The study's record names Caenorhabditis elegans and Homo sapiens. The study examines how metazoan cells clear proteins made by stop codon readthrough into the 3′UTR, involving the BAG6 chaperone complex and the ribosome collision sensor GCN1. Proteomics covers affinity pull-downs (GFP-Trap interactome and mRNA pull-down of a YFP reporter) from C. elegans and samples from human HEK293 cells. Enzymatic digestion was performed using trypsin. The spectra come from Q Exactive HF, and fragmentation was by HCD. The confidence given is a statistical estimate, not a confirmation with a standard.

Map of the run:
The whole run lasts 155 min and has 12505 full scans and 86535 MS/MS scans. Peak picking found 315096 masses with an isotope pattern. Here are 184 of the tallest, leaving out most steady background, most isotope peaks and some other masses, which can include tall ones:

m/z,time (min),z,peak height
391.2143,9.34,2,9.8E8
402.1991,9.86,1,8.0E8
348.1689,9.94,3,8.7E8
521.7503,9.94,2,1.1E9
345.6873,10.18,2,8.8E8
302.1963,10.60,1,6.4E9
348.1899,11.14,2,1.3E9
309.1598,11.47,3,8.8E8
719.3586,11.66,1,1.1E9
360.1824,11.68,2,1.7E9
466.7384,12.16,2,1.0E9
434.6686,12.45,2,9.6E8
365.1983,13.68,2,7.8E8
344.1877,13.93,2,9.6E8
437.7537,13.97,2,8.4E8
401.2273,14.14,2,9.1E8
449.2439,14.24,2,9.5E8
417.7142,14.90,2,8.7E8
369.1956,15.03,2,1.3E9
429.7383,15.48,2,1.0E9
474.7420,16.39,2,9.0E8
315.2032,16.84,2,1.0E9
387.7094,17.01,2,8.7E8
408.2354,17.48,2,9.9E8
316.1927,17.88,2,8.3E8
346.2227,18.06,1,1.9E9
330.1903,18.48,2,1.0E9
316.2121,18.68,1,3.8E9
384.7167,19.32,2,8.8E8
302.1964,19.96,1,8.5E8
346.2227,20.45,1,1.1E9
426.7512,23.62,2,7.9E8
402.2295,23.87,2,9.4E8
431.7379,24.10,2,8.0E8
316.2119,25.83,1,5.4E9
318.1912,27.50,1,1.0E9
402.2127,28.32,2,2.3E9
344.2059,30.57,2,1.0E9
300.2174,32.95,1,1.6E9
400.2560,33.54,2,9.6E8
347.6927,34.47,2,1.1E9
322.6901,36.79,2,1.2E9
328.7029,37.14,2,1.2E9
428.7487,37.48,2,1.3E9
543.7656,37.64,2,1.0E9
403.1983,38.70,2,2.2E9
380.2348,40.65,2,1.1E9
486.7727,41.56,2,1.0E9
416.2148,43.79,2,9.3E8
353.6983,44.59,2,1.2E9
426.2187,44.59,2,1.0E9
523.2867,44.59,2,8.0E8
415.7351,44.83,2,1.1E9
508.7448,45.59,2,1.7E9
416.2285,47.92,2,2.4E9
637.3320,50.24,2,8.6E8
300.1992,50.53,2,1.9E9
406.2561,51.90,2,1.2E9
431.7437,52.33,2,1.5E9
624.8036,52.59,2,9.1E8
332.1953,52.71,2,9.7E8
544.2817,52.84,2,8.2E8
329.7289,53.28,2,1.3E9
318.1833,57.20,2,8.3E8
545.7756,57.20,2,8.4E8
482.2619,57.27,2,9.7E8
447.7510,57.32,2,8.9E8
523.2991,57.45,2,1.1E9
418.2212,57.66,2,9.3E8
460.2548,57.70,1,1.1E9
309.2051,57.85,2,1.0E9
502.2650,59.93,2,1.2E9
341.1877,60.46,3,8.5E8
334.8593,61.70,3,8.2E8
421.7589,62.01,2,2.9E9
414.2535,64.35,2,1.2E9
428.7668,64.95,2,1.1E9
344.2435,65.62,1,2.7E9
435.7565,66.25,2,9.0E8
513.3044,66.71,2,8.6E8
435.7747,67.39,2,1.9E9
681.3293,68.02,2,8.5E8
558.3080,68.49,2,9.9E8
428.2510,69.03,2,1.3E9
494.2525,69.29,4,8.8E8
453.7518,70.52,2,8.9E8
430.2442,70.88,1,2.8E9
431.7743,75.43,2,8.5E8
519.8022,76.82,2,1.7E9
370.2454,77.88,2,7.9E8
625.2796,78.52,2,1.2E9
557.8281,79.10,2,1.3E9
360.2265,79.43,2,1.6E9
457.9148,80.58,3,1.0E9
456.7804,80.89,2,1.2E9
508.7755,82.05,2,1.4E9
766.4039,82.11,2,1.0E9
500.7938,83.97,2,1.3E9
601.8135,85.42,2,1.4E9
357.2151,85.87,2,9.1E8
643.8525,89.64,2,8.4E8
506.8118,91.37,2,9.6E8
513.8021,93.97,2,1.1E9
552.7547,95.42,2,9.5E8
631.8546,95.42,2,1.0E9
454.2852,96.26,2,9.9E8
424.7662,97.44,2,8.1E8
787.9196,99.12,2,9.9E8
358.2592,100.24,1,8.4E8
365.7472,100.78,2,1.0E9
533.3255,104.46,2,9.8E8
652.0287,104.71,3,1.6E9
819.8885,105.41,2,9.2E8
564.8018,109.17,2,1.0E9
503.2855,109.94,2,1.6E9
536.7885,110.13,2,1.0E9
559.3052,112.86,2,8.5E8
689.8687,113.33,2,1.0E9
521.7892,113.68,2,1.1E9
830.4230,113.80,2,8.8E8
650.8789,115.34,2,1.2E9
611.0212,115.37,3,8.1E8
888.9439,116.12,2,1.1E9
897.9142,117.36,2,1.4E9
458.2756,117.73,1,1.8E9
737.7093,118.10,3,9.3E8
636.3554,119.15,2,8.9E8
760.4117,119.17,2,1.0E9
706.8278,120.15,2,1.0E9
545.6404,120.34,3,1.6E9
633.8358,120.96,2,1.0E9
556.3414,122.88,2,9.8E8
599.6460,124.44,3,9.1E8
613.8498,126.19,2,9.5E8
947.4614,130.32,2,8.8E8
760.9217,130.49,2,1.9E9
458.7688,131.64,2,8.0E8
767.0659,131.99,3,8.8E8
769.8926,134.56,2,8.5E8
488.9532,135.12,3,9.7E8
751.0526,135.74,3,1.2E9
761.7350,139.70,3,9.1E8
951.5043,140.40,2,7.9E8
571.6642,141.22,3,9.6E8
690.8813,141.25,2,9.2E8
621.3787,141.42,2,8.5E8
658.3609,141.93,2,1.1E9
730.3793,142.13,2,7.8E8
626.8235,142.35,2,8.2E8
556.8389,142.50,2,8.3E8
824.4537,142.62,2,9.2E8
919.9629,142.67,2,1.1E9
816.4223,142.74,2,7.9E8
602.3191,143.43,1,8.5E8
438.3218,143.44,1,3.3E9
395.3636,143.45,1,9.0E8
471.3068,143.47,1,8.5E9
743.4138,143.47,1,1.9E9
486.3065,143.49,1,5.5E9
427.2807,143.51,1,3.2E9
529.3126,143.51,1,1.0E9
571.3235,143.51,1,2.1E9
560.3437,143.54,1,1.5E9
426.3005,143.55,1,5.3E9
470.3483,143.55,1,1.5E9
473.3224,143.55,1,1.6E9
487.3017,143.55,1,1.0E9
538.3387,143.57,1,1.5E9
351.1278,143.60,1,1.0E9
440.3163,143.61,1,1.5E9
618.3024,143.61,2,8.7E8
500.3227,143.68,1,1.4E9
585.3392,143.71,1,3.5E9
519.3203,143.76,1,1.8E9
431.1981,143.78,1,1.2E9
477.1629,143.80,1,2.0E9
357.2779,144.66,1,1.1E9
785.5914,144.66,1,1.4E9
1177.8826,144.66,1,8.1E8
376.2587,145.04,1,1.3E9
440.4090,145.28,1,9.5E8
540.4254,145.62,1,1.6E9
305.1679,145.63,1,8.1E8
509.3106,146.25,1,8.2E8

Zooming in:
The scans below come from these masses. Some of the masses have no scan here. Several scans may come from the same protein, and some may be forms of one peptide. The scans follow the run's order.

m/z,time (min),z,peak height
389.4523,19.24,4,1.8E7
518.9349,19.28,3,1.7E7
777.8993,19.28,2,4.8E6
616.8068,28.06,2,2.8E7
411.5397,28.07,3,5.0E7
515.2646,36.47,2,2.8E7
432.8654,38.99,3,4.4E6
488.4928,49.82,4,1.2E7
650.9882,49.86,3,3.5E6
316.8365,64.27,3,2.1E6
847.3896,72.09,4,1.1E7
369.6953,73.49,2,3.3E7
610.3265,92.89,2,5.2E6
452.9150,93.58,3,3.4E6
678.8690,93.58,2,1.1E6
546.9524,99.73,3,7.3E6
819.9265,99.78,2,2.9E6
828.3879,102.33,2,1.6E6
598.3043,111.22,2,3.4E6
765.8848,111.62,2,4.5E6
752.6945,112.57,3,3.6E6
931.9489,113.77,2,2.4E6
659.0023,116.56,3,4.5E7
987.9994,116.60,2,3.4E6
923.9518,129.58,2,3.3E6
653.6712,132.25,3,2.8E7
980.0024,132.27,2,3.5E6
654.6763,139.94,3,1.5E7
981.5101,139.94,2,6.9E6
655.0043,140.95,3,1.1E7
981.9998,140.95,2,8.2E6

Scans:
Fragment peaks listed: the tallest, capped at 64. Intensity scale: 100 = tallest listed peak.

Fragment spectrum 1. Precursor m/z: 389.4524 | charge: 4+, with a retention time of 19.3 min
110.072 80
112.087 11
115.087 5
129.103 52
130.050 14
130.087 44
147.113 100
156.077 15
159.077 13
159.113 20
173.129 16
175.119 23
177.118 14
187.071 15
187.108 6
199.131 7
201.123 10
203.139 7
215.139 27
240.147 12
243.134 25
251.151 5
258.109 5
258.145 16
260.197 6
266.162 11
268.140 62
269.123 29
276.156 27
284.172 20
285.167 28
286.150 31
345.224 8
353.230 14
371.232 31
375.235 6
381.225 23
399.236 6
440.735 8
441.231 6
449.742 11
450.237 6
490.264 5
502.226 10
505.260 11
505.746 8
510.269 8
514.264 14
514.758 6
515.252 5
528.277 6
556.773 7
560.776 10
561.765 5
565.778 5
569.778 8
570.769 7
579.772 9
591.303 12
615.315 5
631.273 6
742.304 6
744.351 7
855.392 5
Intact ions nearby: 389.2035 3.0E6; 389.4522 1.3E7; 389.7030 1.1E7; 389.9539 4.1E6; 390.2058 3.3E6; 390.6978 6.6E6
What it could be:
1. ERIEESREELHK, 99%
Protein: ADP-ribosylation factor (arf-5, G5EFK4)
Ions assigned:
110.072: immonium H
112.087: immonium R-NH3
129.103: y1-H2O
130.087: y1-NH3
147.113: y1
199.131: y3^2+
215.139: internal IE-CO
243.134: internal IE
251.151: internal LH
266.162: y2-H2O
268.140: b2-H2O
269.123: b2-NH3
284.172: y2
286.150: b2
381.225: b3-H2O
399.236: b3
440.735: y7-H2O^2+
441.231: y7-NH3^2+
449.742: y7^2+
502.226: internal EESR
505.260: y8-H2O^2+
505.746: y8-NH3^2+
510.269: b4-H2O
514.264: y8^2+
515.252: b8^2+
528.277: b4
569.778: y9-H2O^2+
570.769: b9-H2O^2+
579.772: b9^2+
744.351: b6

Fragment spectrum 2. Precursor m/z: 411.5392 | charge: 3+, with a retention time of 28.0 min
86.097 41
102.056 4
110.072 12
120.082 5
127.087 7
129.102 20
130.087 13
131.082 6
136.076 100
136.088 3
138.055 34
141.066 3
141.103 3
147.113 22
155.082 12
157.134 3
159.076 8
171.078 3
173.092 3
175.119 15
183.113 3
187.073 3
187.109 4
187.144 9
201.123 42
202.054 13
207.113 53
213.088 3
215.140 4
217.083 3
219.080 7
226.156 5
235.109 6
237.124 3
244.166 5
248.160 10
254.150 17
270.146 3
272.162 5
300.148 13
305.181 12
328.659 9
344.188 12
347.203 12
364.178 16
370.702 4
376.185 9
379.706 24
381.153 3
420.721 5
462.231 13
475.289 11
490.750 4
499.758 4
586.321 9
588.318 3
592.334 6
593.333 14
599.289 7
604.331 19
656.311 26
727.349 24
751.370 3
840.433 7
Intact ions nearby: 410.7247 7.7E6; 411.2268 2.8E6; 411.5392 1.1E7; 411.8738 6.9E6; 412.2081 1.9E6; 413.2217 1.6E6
What it could be:
1. AYGTLAGHDATR, 99%
Protein: Protein vem-1 (vem-1, Q7YZW5)
Ions assigned:
86.097: immonium L/I
110.072: immonium H
131.082: internal GT-CO
136.076: immonium Y
141.066: internal GT-H2O
155.082: internal AT-H2O
159.076: internal GT
173.092: internal AT
175.119: y1
187.073: internal DA
187.144: internal TL-CO
207.113: a2
215.140: internal TL
235.109: b2
254.150: internal GTL-H2O
272.162: internal GTL
300.148: y5^2+
328.659: y6^2+
347.203: y3
364.178: y7^2+
381.153: internal AGHD
420.721: y8^2+
462.231: y4
490.750: y10-H2O^2+
499.758: y10^2+
599.289: y5
656.311: y6
727.349: y7
840.433: y8

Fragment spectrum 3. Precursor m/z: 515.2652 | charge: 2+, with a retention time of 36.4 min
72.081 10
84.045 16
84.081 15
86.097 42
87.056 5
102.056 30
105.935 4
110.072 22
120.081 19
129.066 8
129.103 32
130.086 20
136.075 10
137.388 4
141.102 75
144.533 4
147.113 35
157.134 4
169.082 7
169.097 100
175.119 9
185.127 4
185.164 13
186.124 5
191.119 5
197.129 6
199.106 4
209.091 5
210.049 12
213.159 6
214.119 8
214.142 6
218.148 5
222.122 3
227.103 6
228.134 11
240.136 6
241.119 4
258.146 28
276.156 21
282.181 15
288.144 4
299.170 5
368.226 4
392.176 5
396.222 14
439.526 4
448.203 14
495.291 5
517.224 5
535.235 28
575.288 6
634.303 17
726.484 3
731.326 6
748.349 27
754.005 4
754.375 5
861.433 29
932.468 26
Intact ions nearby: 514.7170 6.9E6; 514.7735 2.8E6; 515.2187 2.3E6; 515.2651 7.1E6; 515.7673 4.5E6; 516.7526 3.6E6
What it could be:
1. PALNVSGDEK, 99%
Protein: Putative 6-phosphogluconolactonase (Y57G11C.3, O18229)
Ions assigned:
72.081: immonium V
84.045: immonium E-H2O
84.081: immonium K-NH3
86.097: immonium L/I
87.056: immonium N
102.056: immonium E
129.103: y1-H2O
130.086: y1-NH3
141.102: a2
147.113: y1
157.134: internal AL-CO
169.097: b2
185.127: internal AL
186.124: internal NV-CO
214.119: internal NV
228.134: internal LN
258.146: y2-H2O
276.156: y2
282.181: b3
299.170: internal ALN
368.226: a4
396.222: b4
448.203: y4
495.291: b5
517.224: y5-H2O
535.235: y5
634.303: y6
731.326: y7-NH3
748.349: y7
754.375: b8
861.433: y8
932.468: y9

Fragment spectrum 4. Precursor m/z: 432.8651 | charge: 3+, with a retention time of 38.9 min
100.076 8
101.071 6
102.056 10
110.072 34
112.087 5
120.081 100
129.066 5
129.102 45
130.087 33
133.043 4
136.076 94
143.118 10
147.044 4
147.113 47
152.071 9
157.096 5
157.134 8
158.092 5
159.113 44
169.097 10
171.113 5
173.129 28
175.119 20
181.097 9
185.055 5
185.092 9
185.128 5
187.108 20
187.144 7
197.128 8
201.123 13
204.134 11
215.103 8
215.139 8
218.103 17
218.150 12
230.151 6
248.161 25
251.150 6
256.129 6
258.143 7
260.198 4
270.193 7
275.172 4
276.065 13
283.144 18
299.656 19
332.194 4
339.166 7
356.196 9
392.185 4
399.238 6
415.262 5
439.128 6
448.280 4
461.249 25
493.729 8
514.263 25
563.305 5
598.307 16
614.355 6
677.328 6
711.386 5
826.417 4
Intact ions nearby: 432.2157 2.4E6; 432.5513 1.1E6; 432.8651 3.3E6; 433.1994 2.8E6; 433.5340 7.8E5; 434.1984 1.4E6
What it could be:
1. FYC(+57.02)DIHGTQR, 99%
Protein: PDZ and LIM domain protein Zasp (alp-1, G5EFL5)
Ions assigned:
101.071: immonium Q
110.072: immonium H
112.087: immonium R-NH3
120.081: immonium F
133.043: immonium C(cam)
136.076: immonium Y
158.092: y1-NH3
175.119: y1
283.144: a2
299.656: y5^2+
356.196: y6^2+
439.128: internal YC(+57.02)D
461.249: y4
493.729: y8^2+
598.307: y5
711.386: y6
826.417: y7

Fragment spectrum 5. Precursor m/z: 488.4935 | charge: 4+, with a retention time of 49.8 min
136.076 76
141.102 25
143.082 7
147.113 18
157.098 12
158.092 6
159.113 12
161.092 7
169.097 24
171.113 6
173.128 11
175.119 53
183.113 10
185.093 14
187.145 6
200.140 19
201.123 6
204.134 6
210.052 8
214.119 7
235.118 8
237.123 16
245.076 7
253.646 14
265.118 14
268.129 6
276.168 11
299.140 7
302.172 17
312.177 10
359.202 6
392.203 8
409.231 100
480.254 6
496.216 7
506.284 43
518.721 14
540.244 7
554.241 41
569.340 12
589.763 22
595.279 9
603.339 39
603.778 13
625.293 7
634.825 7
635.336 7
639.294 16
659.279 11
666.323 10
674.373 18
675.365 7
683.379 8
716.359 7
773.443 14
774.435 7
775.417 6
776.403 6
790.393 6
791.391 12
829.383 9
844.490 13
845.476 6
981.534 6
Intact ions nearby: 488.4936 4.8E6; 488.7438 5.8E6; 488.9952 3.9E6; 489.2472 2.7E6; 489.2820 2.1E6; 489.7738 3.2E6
What it could be:
1. APSTYYGETHAVAPPPHR, 99%
Protein: Uncharacterized protein (C18D11.1, Q9XTZ4)
Ions assigned:
136.076: immonium Y
141.102: a2
157.098: internal PS-CO
158.092: y1-NH3
169.097: b2
171.113: internal AV
175.119: y1
185.093: internal PS
235.118: internal PH
237.123: internal TY-CO
253.646: y4^2+
265.118: internal TY
302.172: y5^2+
312.177: y2
392.203: y3-NH3
409.231: y3
506.284: y4
554.241: b10^2+
589.763: b11^2+
603.339: y5
634.825: y12^2+
639.294: b12^2+
674.373: y6
716.359: y13^2+
773.443: y7
981.534: y9

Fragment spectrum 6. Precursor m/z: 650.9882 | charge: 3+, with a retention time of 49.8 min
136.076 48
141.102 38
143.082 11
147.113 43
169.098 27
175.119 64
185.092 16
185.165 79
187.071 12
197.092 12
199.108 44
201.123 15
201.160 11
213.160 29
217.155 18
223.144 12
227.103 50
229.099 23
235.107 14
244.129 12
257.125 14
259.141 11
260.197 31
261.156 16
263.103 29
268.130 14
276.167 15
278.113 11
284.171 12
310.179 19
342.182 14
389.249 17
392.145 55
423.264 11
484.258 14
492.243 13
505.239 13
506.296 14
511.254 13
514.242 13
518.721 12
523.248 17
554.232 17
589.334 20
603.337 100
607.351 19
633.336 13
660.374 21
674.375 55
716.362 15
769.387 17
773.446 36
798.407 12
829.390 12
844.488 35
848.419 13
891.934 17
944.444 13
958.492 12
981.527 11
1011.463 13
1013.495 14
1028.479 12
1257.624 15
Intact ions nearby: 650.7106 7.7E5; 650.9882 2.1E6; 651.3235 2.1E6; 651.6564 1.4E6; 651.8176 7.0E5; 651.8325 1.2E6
Same neutral mass as scan 5, at another charge and at about the same time. The peaks in common include that scan's b2, y1, y5, y6, y7 and y13^2+.
What it could be:
1. APSTYYGETHAVAPPPHR, 99%
Protein: Uncharacterized protein (C18D11.1, Q9XTZ4)
Ions assigned:
136.076: immonium Y
141.102: a2
169.098: b2
175.119: y1
603.337: y5
674.375: y6
716.362: y13^2+
773.446: y7
844.488: y8
848.419: y15^2+
891.934: y16^2+

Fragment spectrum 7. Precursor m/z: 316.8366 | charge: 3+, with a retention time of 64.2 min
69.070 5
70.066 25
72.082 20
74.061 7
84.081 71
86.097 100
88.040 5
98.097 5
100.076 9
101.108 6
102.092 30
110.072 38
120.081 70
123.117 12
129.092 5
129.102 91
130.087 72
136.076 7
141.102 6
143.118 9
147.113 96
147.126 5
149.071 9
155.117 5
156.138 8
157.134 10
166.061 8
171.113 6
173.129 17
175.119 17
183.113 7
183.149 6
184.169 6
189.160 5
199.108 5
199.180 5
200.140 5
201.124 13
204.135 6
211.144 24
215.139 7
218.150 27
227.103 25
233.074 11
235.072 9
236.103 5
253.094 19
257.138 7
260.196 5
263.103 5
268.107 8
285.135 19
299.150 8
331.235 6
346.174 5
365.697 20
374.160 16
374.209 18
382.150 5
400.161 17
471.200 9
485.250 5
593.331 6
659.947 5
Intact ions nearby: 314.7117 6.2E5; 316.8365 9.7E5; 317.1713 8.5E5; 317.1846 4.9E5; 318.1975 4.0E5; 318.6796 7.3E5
What it could be:
1. AFHDFLAK, 99%
Protein: Protein-tyrosine-phosphatase (CELE_Y69A2AR.19, Q95XJ2)
Ions assigned:
74.061: y1^2+
84.081: immonium K-NH3
86.097: immonium L/I
88.040: immonium D
101.108: immonium K
110.072: immonium H
120.081: immonium F
129.102: y1-H2O
130.087: y1-NH3
147.113: y1
200.140: y2-H2O
201.124: y2-NH3
218.150: y2
236.103: b4^2+
253.094: internal HD
257.138: internal FH-CO
263.103: internal DF
285.135: internal FH
331.235: y3
365.697: y6^2+
400.161: internal FHD
471.200: b4
593.331: y5

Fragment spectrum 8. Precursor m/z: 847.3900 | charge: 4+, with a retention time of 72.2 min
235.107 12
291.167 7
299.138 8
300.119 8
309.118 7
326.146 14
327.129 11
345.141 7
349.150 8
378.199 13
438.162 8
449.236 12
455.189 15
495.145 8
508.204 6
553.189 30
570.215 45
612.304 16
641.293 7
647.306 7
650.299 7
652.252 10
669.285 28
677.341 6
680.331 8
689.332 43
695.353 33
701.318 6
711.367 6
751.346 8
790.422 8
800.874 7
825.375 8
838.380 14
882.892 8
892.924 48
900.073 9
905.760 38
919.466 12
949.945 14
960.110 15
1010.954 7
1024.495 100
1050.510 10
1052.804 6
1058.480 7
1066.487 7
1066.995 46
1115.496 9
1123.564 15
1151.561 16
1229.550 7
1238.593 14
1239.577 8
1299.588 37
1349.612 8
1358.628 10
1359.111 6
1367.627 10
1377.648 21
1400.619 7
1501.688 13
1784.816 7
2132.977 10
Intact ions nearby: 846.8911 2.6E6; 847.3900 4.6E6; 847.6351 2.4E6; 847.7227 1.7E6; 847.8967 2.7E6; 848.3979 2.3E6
What it could be:
1. GATDYYPEQHRPQQQYGHYDQQPPYRY isolated at M+1, 60%
2. another sequence or form, 40%
Protein: Uncharacterized protein (C18D11.1, Q9XTZ4), if the peptide is right
Ions assigned:
327.129: b4-H2O
345.141: b4
508.204: b5
695.353: y5
905.760: y21^3+
960.110: y22^3+
1052.804: y24^3+
1066.487: y8
1229.550: y9

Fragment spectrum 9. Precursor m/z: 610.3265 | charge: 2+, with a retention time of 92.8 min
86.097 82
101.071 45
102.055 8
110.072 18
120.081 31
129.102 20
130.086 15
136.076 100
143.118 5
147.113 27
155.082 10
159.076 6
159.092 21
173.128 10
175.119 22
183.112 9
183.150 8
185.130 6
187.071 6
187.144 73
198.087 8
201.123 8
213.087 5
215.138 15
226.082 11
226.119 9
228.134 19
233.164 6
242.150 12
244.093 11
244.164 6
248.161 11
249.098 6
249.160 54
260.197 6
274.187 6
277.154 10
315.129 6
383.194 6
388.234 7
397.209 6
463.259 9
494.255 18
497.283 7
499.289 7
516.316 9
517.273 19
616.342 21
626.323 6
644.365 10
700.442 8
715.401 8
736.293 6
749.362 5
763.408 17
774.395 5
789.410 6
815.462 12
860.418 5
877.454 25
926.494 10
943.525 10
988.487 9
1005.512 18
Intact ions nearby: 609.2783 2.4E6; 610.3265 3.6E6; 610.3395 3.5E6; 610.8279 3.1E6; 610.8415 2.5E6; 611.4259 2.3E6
What it could be:
1. TLQNFVENVR, 99%
Protein: TEStin (Human testis-derived transcript) homolog (tes-1, Q17525)
Ions assigned:
86.097: immonium L/I
101.071: immonium Q
102.055: immonium E
120.081: immonium F
175.119: y1
187.144: a2
215.138: b2
274.187: y2
388.234: y3
494.255: y8-H2O^2+
517.273: y4
616.342: y5
763.408: y6
877.454: y7
988.487: y8-NH3
1005.512: y8

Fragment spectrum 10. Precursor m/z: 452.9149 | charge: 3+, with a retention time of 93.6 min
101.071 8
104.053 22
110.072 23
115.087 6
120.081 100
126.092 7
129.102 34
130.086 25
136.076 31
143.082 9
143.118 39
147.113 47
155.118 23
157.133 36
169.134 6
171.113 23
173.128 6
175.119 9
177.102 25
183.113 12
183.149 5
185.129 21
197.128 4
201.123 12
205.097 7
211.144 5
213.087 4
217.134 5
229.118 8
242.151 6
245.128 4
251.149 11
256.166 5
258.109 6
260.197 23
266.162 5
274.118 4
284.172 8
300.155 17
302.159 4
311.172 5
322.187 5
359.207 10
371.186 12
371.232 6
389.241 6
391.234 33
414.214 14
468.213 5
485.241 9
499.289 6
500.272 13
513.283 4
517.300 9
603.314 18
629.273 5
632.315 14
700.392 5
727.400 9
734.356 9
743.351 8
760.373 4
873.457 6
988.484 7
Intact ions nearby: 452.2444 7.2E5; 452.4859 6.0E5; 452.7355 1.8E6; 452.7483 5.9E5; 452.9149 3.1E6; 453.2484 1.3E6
What it could be:
1. IAALDLQFSNHK, 99%
Protein: Protein-tyrosine-phosphatase (CELE_Y69A2AR.19, Q95XJ2)
Ions assigned:
101.071: immonium Q
110.072: immonium H
120.081: immonium F
129.102: y1-H2O
130.086: y1-NH3
147.113: y1
157.133: a2
185.129: b2
256.166: b3
266.162: y2-H2O
284.172: y2
300.155: internal ALD
485.241: y4
632.315: y5
743.351: y6-NH3
760.373: y6
873.457: y7
988.484: y8

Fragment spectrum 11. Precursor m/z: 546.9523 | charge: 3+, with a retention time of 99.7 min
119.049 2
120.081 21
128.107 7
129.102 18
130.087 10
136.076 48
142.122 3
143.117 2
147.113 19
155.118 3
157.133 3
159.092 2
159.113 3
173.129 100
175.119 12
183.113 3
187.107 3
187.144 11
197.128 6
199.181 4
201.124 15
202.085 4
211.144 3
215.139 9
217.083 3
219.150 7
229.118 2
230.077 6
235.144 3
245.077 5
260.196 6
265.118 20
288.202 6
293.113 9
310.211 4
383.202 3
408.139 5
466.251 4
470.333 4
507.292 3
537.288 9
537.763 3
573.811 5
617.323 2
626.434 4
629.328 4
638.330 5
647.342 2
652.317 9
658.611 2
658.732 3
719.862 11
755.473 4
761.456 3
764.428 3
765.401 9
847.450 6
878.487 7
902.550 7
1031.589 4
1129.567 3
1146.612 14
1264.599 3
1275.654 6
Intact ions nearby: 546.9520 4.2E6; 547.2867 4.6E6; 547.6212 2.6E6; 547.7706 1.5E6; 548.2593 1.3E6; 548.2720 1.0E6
What it could be:
1. TVYEDEFERPLLK, 99%
Protein: Cullin-3 (cul-3, Q17391)
Ions assigned:
120.081: immonium F
129.102: y1-H2O
130.087: y1-NH3
136.076: immonium Y
147.113: y1
173.129: a2
183.113: b2-H2O
187.144: y3^2+
201.124: b2
211.144: internal PL
217.083: internal ED-CO
245.077: internal ED
260.196: y2
265.118: internal YE-CO
293.113: internal YE
383.202: internal ERP
408.139: internal YED
470.333: y4
507.292: y8-H2O^2+
573.811: y9^2+
626.434: y5
629.328: y10-H2O^2+
638.330: y10^2+
719.862: y11^2+
755.473: y6
902.550: y7
1031.589: y8
1146.612: y9
1275.654: y10

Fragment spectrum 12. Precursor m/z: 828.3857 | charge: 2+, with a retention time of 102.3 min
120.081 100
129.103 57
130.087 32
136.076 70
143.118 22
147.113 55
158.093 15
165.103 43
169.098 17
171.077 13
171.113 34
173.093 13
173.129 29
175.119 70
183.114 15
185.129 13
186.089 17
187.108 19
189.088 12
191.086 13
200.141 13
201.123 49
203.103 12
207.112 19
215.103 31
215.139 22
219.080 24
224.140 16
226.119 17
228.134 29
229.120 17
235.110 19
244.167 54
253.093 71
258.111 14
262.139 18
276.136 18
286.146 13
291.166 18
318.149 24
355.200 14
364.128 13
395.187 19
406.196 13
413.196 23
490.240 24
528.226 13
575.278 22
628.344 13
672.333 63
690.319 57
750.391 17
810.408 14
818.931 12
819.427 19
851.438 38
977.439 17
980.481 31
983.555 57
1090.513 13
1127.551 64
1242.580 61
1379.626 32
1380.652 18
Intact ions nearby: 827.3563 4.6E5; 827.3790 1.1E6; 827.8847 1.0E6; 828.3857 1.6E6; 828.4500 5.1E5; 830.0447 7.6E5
What it could be:
1. FQHDFETFLNSNR isolated at M+1, 99%
Protein: Cullin-3 (cul-3, Q17391)
Ions assigned:
120.081: immonium F
158.093: y1-NH3
175.119: y1
276.136: b2
395.187: b3-H2O
413.196: b3
490.240: y4
528.226: b4
690.319: y11^2+
750.391: y6
851.438: y7
980.481: y8
1127.551: y9
1242.580: y10
1379.626: y11

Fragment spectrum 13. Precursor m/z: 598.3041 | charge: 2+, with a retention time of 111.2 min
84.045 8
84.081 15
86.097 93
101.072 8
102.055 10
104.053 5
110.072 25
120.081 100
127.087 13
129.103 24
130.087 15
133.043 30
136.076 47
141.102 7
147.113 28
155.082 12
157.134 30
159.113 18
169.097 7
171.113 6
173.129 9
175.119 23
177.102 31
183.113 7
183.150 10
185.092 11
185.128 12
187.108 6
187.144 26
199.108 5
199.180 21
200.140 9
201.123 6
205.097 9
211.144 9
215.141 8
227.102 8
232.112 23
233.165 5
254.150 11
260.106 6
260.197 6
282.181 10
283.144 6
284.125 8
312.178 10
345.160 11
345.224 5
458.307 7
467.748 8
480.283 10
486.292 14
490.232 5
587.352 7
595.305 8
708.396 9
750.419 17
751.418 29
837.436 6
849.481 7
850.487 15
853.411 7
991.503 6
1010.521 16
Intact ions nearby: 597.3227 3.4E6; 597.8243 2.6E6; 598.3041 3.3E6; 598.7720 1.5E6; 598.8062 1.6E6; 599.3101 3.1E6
What it could be:
1. GFGPEIDGYIK, 99%
Protein: Protein-tyrosine-phosphatase (CELE_Y69A2AR.19, Q95XJ2)
Ions assigned:
84.045: immonium E-H2O
84.081: immonium K-NH3
86.097: immonium L/I
102.055: immonium E
120.081: immonium F
129.103: y1-H2O
130.087: y1-NH3
136.076: immonium Y
147.113: y1
177.102: a2
205.097: b2
260.197: y2
284.125: internal GPE
467.748: y8^2+
480.283: y4
595.305: y5
708.396: y6
837.436: y7
991.503: y9
Probably mixed in: ALC(+57.02)VYEIAVR, charge 2, m/z 597.32; its peaks: y1 175.119, b2 185.128, b3 345.160, y3 345.224, y4 458.307, y5 587.352, y6 750.419, y7 849.481

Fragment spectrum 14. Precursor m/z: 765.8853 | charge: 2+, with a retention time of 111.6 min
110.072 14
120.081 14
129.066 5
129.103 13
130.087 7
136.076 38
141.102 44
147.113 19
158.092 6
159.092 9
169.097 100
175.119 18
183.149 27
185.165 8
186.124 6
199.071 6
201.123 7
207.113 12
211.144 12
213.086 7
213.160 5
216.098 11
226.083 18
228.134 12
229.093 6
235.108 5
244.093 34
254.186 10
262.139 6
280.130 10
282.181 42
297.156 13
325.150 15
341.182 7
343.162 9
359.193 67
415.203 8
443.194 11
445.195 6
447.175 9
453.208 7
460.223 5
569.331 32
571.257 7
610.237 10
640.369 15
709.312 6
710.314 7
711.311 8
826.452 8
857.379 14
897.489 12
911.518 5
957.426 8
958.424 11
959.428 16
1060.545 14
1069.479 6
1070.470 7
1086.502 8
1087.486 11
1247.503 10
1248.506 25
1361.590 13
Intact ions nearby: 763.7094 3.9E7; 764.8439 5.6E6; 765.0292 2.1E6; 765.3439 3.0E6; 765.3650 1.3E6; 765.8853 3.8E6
What it could be:
1. ENVQYAWAPLPDK, 99%
Protein: TEStin (Human testis-derived transcript) homolog (tes-1, Q17525)
Ions assigned:
129.103: y1-H2O
130.087: y1-NH3
136.076: immonium Y
147.113: y1
159.092: immonium W
216.098: a2
226.083: b2-H2O
244.093: b2
262.139: y2
282.181: internal APL
325.150: b3-H2O
341.182: y3-H2O
343.162: b3
359.193: y3
453.208: b4-H2O
569.331: y5
640.369: y6
826.452: y7
897.489: y8
1060.545: y9

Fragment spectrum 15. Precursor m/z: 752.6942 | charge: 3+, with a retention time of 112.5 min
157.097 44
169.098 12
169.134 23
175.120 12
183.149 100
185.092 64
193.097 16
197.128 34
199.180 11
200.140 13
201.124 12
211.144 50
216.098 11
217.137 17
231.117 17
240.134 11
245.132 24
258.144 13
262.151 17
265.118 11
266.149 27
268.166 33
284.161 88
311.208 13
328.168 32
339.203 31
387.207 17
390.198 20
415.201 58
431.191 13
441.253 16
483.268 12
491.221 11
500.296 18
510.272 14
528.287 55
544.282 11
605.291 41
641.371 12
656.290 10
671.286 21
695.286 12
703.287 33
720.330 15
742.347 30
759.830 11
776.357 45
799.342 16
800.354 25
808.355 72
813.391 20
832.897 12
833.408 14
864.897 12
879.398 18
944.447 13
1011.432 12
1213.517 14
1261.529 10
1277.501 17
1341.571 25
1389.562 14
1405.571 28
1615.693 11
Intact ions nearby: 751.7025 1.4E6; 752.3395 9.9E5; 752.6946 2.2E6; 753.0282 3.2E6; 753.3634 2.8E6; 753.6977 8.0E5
What it could be:
1. SPVMLLPIGASDDM(+15.99)AHSQNEK, 99%
Protein: Peptidase M20 dimerisation domain-containing protein (CELE_Y71H2AM.11, Q9BL46)
Ions assigned:
157.097: a2
169.134: internal PV-CO
183.149: internal LP-CO
185.092: b2
197.128: internal PV
211.144: internal LP
216.098: internal SQ
217.137: internal ML-CO
231.117: internal VM
245.132: internal ML
258.144: y2-H2O
266.149: b3-H2O
268.166: internal PIG
284.161: b3
328.168: internal PVM
339.203: internal PIGA
387.207: a4
390.198: y3
415.201: b4
441.253: internal PVML
510.272: b5-H2O
528.287: b5
605.291: y5
641.371: b6
671.286: y13-CH4SO^2+
703.287: y13^2+
742.347: y6
759.830: y14^2+
776.357: y15-CH4SO^2+
799.342: y15-H2O^2+
808.355: y15^2+
813.391: y7
832.897: y16-CH4SO^2+
864.897: y16^2+
1213.517: y11-CH4SO
1277.501: y11
1341.571: y13-CH4SO
1405.571: y13
1615.693: y15

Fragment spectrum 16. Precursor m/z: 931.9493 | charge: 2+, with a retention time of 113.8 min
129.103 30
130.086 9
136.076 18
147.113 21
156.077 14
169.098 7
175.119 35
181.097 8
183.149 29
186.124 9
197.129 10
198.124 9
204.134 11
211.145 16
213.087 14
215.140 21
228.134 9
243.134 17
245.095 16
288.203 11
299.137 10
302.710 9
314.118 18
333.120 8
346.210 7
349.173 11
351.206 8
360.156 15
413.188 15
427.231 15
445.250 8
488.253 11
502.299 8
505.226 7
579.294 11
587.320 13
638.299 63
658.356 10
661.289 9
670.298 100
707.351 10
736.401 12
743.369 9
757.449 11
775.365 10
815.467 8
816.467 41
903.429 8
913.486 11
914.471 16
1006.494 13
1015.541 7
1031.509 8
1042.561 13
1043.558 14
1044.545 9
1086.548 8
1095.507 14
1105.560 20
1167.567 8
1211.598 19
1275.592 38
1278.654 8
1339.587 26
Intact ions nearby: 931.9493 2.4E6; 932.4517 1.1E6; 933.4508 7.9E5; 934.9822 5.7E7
What it could be:
1. ELAPLPM(+15.99)SDM(+15.99)TVEELR, 90%
Protein: Protein vem-1 (vem-1, Q7YZW5)
Ions assigned:
175.119: y1
215.140: a2
243.134: b2
288.203: y2
638.299: y11-CH4SO^2+
661.289: y11-H2O^2+
670.298: y11^2+
743.369: y13-CH4SO^2+
775.365: y13^2+
1095.507: y9
1275.592: y11-CH4SO
1339.587: y11

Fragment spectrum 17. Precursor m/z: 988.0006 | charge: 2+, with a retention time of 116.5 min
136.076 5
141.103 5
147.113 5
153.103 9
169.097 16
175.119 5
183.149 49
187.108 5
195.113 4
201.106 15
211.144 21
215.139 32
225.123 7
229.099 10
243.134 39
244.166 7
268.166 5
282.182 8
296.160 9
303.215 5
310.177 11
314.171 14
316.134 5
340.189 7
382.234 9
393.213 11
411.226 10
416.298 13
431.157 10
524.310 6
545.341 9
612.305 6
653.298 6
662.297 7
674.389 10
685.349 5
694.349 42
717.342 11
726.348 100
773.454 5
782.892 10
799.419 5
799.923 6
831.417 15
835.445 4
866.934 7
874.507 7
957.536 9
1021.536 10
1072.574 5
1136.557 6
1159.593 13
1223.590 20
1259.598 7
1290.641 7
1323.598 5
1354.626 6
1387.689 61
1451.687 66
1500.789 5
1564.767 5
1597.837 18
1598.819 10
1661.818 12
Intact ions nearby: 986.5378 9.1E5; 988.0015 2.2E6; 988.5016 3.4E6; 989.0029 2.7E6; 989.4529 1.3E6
Against scan 16, this peptide measures about 112.10 Da heavier. Recurring here: that scan's b2. Shifted by that mass, divided by the ion's charge: scan 16's y11 to 1451.687 (y12 here), y11^2+ to 726.348 (y12^2+ here), y13^2+ to 831.417 (y14^2+ here).
What it could be:
1. ELAPLPMSDM(+15.99)TVEELRK, 99%
Protein: Protein vem-1 (vem-1, Q7YZW5)
Ions assigned:
141.103: internal AP-CO
147.113: y1
169.097: internal AP
183.149: internal PL-CO
201.106: internal PM-CO
211.144: internal PL
215.139: a2
225.123: b2-H2O
229.099: internal PM
243.134: b2
282.182: internal LAP
296.160: b3-H2O
303.215: y2
314.171: b3
316.134: internal PMS
393.213: b4-H2O
411.226: b4
416.298: y3
431.157: internal PMSD
524.310: b5
545.341: y4
612.305: y10^2+
674.389: y5
694.349: y12-CH4SO^2+
717.342: y12-H2O^2+
726.348: y12^2+
773.454: y6
782.892: y13^2+
799.419: y14-CH4SO^2+
799.923: y14-CH4SO^2+ iso1
831.417: y14^2+
866.934: y15^2+
874.507: y7
957.536: y8-CH4SO
1021.536: y8
1136.557: y9
1159.593: y10-CH4SO
1223.590: y10
1290.641: y11-CH4SO
1354.626: y11
1387.689: y12-CH4SO
1451.687: y12
1564.767: y13
1597.837: y14-CH4SO
1661.818: y14

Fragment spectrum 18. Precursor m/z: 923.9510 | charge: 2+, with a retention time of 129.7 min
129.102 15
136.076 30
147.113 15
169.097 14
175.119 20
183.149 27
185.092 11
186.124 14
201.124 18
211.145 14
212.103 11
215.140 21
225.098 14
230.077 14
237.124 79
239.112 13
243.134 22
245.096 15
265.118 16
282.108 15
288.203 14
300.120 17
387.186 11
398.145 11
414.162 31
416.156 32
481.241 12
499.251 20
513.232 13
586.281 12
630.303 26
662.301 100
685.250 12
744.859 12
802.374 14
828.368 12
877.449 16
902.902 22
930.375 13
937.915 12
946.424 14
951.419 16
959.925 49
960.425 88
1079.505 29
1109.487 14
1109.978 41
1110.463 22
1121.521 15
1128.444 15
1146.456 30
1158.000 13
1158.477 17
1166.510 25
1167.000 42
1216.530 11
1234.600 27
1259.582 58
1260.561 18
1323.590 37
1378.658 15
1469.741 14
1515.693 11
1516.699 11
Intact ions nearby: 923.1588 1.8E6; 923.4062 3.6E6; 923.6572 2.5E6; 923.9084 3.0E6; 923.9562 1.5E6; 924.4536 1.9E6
Compared with scan 16, this peptide measures about 16.00 Da lighter. Recurring here: that scan's b2, y1 and y2. Shifted by that mass, divided by the ion's charge: that scan's y9 to 1079.505, y11 to 1323.590, y11^2+ to 662.301.
What it could be:
1. ELAPLPM(+15.99)SDMTVEELR, 90%
Protein: Protein vem-1 (vem-1, Q7YZW5)
Ions assigned:
175.119: y1
215.140: a2
243.134: b2
288.203: y2
630.303: y11-CH4SO^2+
662.301: y11^2+
877.449: y7
1079.505: y9
1323.590: y11
1469.741: y13-CH4SO
1516.699: y13-NH3

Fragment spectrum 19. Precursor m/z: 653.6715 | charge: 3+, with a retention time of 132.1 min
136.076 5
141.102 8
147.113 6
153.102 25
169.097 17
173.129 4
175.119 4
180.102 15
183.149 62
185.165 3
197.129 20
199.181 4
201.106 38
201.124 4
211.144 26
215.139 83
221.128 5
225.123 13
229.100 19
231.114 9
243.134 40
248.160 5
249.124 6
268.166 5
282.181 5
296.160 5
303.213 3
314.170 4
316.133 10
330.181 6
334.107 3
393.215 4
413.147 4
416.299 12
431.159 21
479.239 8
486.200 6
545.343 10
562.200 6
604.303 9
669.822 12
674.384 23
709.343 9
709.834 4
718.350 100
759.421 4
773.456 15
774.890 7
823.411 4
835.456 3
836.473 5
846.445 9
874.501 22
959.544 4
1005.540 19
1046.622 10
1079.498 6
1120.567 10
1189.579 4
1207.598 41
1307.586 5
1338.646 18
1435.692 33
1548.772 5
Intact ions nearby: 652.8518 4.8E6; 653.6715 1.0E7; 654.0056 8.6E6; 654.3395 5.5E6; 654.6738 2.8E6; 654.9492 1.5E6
Relative to scan 17, the neutral mass is about 15.99 Da lighter. Shared peaks include scan 17's b3, y1, y2, y3, y4, y5, y6 and y7. Moved by the same mass, divided by the ion's charge: scan 17's y8 to 1005.540, y9 to 1120.567, y10 to 1207.598, y10^2+ to 604.303, y11 to 1338.646.
What it could be:
1. ELAPLPMSDMTVEELRK, 99%
Protein: Protein vem-1 (vem-1, Q7YZW5)
Ions assigned:
141.102: internal AP-CO
147.113: y1
169.097: internal AP
173.129: internal TV-CO
183.149: internal PL-CO
201.106: internal PM-CO
201.124: internal TV
211.144: internal PL
215.139: a2
225.123: b2-H2O
229.100: internal PM
243.134: b2
282.181: internal LAP
296.160: b3-H2O
303.213: y2
314.170: b3
316.133: internal PMS
334.107: internal MSD
393.215: b4-H2O
416.299: y3
431.159: internal PMSD
545.343: y4
562.200: internal PMSDM
604.303: y10^2+
669.822: y11^2+
674.384: y5
709.343: y12-H2O^2+
709.834: y12-NH3^2+
718.350: y12^2+
773.456: y6
774.890: y13^2+
823.411: y14^2+
874.501: y7
1005.540: y8
1120.567: y9
1189.579: y10-H2O
1207.598: y10
1338.646: y11
1435.692: y12
1548.772: y13

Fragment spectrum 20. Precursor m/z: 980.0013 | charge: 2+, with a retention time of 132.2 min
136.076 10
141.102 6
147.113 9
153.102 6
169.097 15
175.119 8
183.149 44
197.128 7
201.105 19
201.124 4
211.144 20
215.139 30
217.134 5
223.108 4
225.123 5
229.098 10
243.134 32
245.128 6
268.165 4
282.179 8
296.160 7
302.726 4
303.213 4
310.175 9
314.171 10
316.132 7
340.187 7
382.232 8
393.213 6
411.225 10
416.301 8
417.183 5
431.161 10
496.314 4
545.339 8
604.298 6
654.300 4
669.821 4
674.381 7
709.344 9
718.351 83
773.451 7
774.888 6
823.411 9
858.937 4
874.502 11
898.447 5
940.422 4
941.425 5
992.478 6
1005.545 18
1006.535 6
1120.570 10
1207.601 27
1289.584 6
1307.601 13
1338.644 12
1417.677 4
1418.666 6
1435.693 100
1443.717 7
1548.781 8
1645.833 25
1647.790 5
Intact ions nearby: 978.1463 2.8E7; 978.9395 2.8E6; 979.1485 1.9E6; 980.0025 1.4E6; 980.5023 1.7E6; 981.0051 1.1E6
Same neutral mass as scan 19, in a different charge state and at about the same time. Shared peaks include scan 19's y10^2+, y11, y11^2+, y12, y12^2+, y13, y13^2+ and y14^2+.
What it could be:
1. ELAPLPMSDMTVEELRK, 99%
Protein: Protein vem-1 (vem-1, Q7YZW5)
Ions assigned:
141.102: internal AP-CO
147.113: y1
169.097: internal AP
183.149: internal PL-CO
201.124: internal TV
211.144: internal PL
215.139: a2
225.123: b2-H2O
243.134: b2
282.179: internal LAP
296.160: b3-H2O
303.213: y2
314.171: b3
316.132: internal PMS
393.213: b4-H2O
411.225: b4
416.301: y3
431.161: internal PMSD
545.339: y4
604.298: y10^2+
669.821: y11^2+
674.381: y5
709.344: y12-H2O^2+
718.351: y12^2+
773.451: y6
774.888: y13^2+
823.411: y14^2+
858.937: y15^2+
874.502: y7
898.447: b16-NH3^2+
1005.545: y8
1120.570: y9
1207.601: y10
1338.644: y11
1417.677: y12-H2O
1418.666: y12-NH3
1435.693: y12
1548.781: y13
1645.833: y14

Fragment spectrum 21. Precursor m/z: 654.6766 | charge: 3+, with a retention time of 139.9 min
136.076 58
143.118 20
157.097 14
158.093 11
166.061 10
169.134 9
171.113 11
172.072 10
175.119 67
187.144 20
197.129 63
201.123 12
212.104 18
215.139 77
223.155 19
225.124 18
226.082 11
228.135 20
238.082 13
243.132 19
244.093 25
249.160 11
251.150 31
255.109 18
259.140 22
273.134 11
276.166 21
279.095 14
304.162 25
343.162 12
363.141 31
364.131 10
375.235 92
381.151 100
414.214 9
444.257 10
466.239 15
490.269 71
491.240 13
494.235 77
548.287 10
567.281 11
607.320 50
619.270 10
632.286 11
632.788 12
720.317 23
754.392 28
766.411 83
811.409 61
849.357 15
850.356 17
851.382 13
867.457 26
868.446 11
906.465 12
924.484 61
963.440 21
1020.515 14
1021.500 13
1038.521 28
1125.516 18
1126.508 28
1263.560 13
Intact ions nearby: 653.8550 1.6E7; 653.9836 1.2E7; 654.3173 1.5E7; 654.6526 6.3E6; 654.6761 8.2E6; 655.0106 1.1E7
What it could be:
1. NEHILFGLNGTIYDVTR, 99%
Protein: Protein vem-1 (vem-1, Q7YZW5)
Ions assigned:
136.076: immonium Y
143.118: internal GL-CO
158.093: y1-NH3
171.113: internal GL
172.072: internal NG
175.119: y1
187.144: internal TI-CO
197.129: internal TI-H2O
201.123: internal VT
215.139: internal TI
223.155: internal HI-CO
226.082: b2-H2O
228.135: internal LN
244.093: b2
251.150: internal HI
259.140: y2-NH3
276.166: y2
279.095: internal YD
304.162: b5^2+
363.141: b3-H2O
375.235: y3
381.151: b3
466.239: a4
494.235: b4
548.287: b10^2+
607.320: b5
754.392: b6
766.411: y6
811.409: b7
867.457: y7
906.465: y8-H2O
924.484: b8
1020.515: b9-H2O
1021.500: b9-NH3

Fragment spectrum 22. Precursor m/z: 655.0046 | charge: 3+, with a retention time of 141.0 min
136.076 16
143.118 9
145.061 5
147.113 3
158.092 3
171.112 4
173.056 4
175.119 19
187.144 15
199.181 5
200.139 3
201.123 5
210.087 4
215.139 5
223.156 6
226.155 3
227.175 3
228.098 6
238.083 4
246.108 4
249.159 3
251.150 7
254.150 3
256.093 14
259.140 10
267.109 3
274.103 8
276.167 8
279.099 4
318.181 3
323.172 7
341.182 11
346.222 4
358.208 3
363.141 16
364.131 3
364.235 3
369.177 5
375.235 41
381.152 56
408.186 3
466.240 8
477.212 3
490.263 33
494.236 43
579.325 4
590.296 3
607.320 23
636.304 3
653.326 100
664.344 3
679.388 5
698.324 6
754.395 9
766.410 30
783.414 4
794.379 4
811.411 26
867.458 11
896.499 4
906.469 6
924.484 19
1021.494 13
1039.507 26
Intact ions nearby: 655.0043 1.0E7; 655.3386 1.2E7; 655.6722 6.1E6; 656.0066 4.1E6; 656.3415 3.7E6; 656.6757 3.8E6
Relative to scan 21, the neutral mass is about 0.98 Da heavier. Recurring here: that scan's b5, b6, b7, y1, y2, y3, y6 and y7.
What it could be:
1. NEHILFGLN(+0.98)GTIYDVTR, 99%
Protein: Protein vem-1 (vem-1, Q7YZW5)
Ions assigned:
136.076: immonium Y
143.118: internal GL-CO
145.061: internal N(+0.98)G-CO
158.092: y1-NH3
171.112: internal GL
173.056: internal N(+0.98)G
175.119: y1
187.144: internal TI-CO
199.181: internal IL-CO
201.123: internal VT
215.139: internal TI
223.156: internal HI-CO
227.175: internal IL
251.150: internal HI
256.093: internal N(+0.98)GT-H2O
259.140: y2-NH3
267.109: internal EH
274.103: internal N(+0.98)GT
276.167: y2
279.099: internal YD
318.181: internal LFG
358.208: y3-NH3
363.141: b3-H2O
364.235: internal HIL
375.235: y3
381.152: b3
466.240: a4
477.212: b4-NH3
490.263: y4
494.236: b4
579.325: a5
590.296: b5-NH3
607.320: b5
636.304: y5-NH3
653.326: y5
754.395: b6
766.410: y6
783.414: y14-NH3^2+
794.379: b7-NH3
811.411: b7
867.458: y7

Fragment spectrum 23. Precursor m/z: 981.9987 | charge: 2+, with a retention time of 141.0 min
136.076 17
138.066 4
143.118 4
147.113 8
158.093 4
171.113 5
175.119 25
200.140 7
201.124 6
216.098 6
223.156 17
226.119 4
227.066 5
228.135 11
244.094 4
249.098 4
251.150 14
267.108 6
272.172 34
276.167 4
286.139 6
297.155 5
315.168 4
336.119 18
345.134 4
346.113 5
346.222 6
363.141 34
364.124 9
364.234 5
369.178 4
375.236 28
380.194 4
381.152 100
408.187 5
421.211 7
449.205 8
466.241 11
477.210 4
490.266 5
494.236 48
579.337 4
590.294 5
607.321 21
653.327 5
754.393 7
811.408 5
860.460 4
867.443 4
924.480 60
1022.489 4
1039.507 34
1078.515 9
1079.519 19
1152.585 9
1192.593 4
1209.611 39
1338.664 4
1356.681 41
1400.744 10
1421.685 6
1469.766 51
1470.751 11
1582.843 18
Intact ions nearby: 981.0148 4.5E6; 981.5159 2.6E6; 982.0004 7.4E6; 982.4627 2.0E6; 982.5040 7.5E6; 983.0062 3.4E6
Same neutral mass as scan 22, in a different charge state and at about the same time. Shared peaks include that scan's b5, b6, b7, y1, y2, y3, y4 and y5.
What it could be:
1. NEHILFGLN(+0.98)GTIYDVTR, 99%
Protein: Protein vem-1 (vem-1, Q7YZW5)
Ions assigned:
136.076: immonium Y
143.118: internal GL-CO
158.093: y1-NH3
171.113: internal GL
175.119: y1
201.124: internal VT
216.098: a2
223.156: internal HI-CO
227.066: b2-NH3
244.094: b2
249.098: internal EH-H2O
251.150: internal HI
267.108: internal EH
276.167: y2
286.139: internal GLN(+0.98)
363.141: b3-H2O
364.124: b3-NH3
364.234: internal HIL
375.236: y3
380.194: internal EHI
381.152: b3
466.241: a4
477.210: b4-NH3
490.266: y4
494.236: b4
590.294: b5-NH3
607.321: b5
653.327: y5
754.393: b6
811.408: b7
860.460: y15^2+
1022.489: b9-NH3
1079.519: b10-NH3
1152.585: y10
1192.593: y11-NH3
1209.611: y11
1338.664: y12-H2O
1356.681: y12
1469.766: y13
1582.843: y14

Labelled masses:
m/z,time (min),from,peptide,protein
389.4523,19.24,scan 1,ERIEESREELHK,arf-5
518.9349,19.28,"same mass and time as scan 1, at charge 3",ERIEESREELHK,arf-5
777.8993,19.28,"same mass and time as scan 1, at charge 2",ERIEESREELHK,arf-5
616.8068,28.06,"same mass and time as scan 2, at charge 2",AYGTLAGHDATR,vem-1
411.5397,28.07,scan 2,AYGTLAGHDATR,vem-1
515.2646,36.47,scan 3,PALNVSGDEK,Y57G11C.3
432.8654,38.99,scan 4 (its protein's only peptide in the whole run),FYC(+57.02)DIHGTQR,alp-1 (rests on one peptide)
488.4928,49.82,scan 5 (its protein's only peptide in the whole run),APSTYYGETHAVAPPPHR,C18D11.1 (rests on one peptide)
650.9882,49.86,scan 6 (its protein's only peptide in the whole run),APSTYYGETHAVAPPPHR,C18D11.1 (rests on one peptide)
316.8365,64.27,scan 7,AFHDFLAK,Protein-tyrosine-phosphatase (Q95XJ2)
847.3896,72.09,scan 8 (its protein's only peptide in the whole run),GATDYYPEQHRPQQQYGHYDQQPPYRY isolated at M+1 (uncertain),"C18D11.1, if the peptide is right (rests on one peptide)"
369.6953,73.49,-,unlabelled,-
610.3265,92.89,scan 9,TLQNFVENVR,tes-1
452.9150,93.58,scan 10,IAALDLQFSNHK,Protein-tyrosine-phosphatase (Q95XJ2)
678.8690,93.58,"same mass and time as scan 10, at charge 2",IAALDLQFSNHK,Protein-tyrosine-phosphatase (Q95XJ2)
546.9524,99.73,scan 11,TVYEDEFERPLLK,cul-3
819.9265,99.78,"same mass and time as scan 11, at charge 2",TVYEDEFERPLLK,cul-3
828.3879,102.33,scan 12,FQHDFETFLNSNR isolated at M+1,cul-3
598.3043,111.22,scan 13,GFGPEIDGYIK,Protein-tyrosine-phosphatase (Q95XJ2)
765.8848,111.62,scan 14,ENVQYAWAPLPDK,tes-1
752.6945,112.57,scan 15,SPVMLLPIGASDDM(+15.99)AHSQNEK,Peptidase M20 dimerisation domain-containing protein (Q9BL46)
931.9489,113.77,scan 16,ELAPLPM(+15.99)SDM(+15.99)TVEELR,vem-1
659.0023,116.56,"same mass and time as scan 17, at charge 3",ELAPLPMSDM(+15.99)TVEELRK,vem-1
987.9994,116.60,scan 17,ELAPLPMSDM(+15.99)TVEELRK,vem-1
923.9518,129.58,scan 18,ELAPLPM(+15.99)SDMTVEELR,vem-1
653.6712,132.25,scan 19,ELAPLPMSDMTVEELRK,vem-1
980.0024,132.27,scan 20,ELAPLPMSDMTVEELRK,vem-1
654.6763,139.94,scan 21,NEHILFGLNGTIYDVTR,vem-1
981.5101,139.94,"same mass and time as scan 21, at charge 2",NEHILFGLNGTIYDVTR,vem-1
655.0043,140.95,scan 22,NEHILFGLN(+0.98)GTIYDVTR,vem-1
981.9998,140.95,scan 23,NEHILFGLN(+0.98)GTIYDVTR,vem-1

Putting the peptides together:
- Scans 2, 16, 17, 18, 19, 20, 21, 22 and 23: 4 peptides of Protein vem-1 (vem-1, Q7YZW5). These scans cover residues 41-57, 63-79 and 89-100 of its 183 residues.
- Scans 7, 10 and 13: 3 peptides of Protein-tyrosine-phosphatase (CELE_Y69A2AR.19, Q95XJ2). These scans cover residues 768-778, 885-896 and 908-915 of its 1338 residues.
- Scans 9 and 14: 2 peptides of TEStin (Human testis-derived transcript) homolog (tes-1, Q17525). These scans cover residues 151-163 and 217-226 of its 465 residues.
- Scans 11 and 12: 2 peptides of Cullin-3 (cul-3, Q17391). These scans cover residues 197-209 and 376-388 of its 777 residues.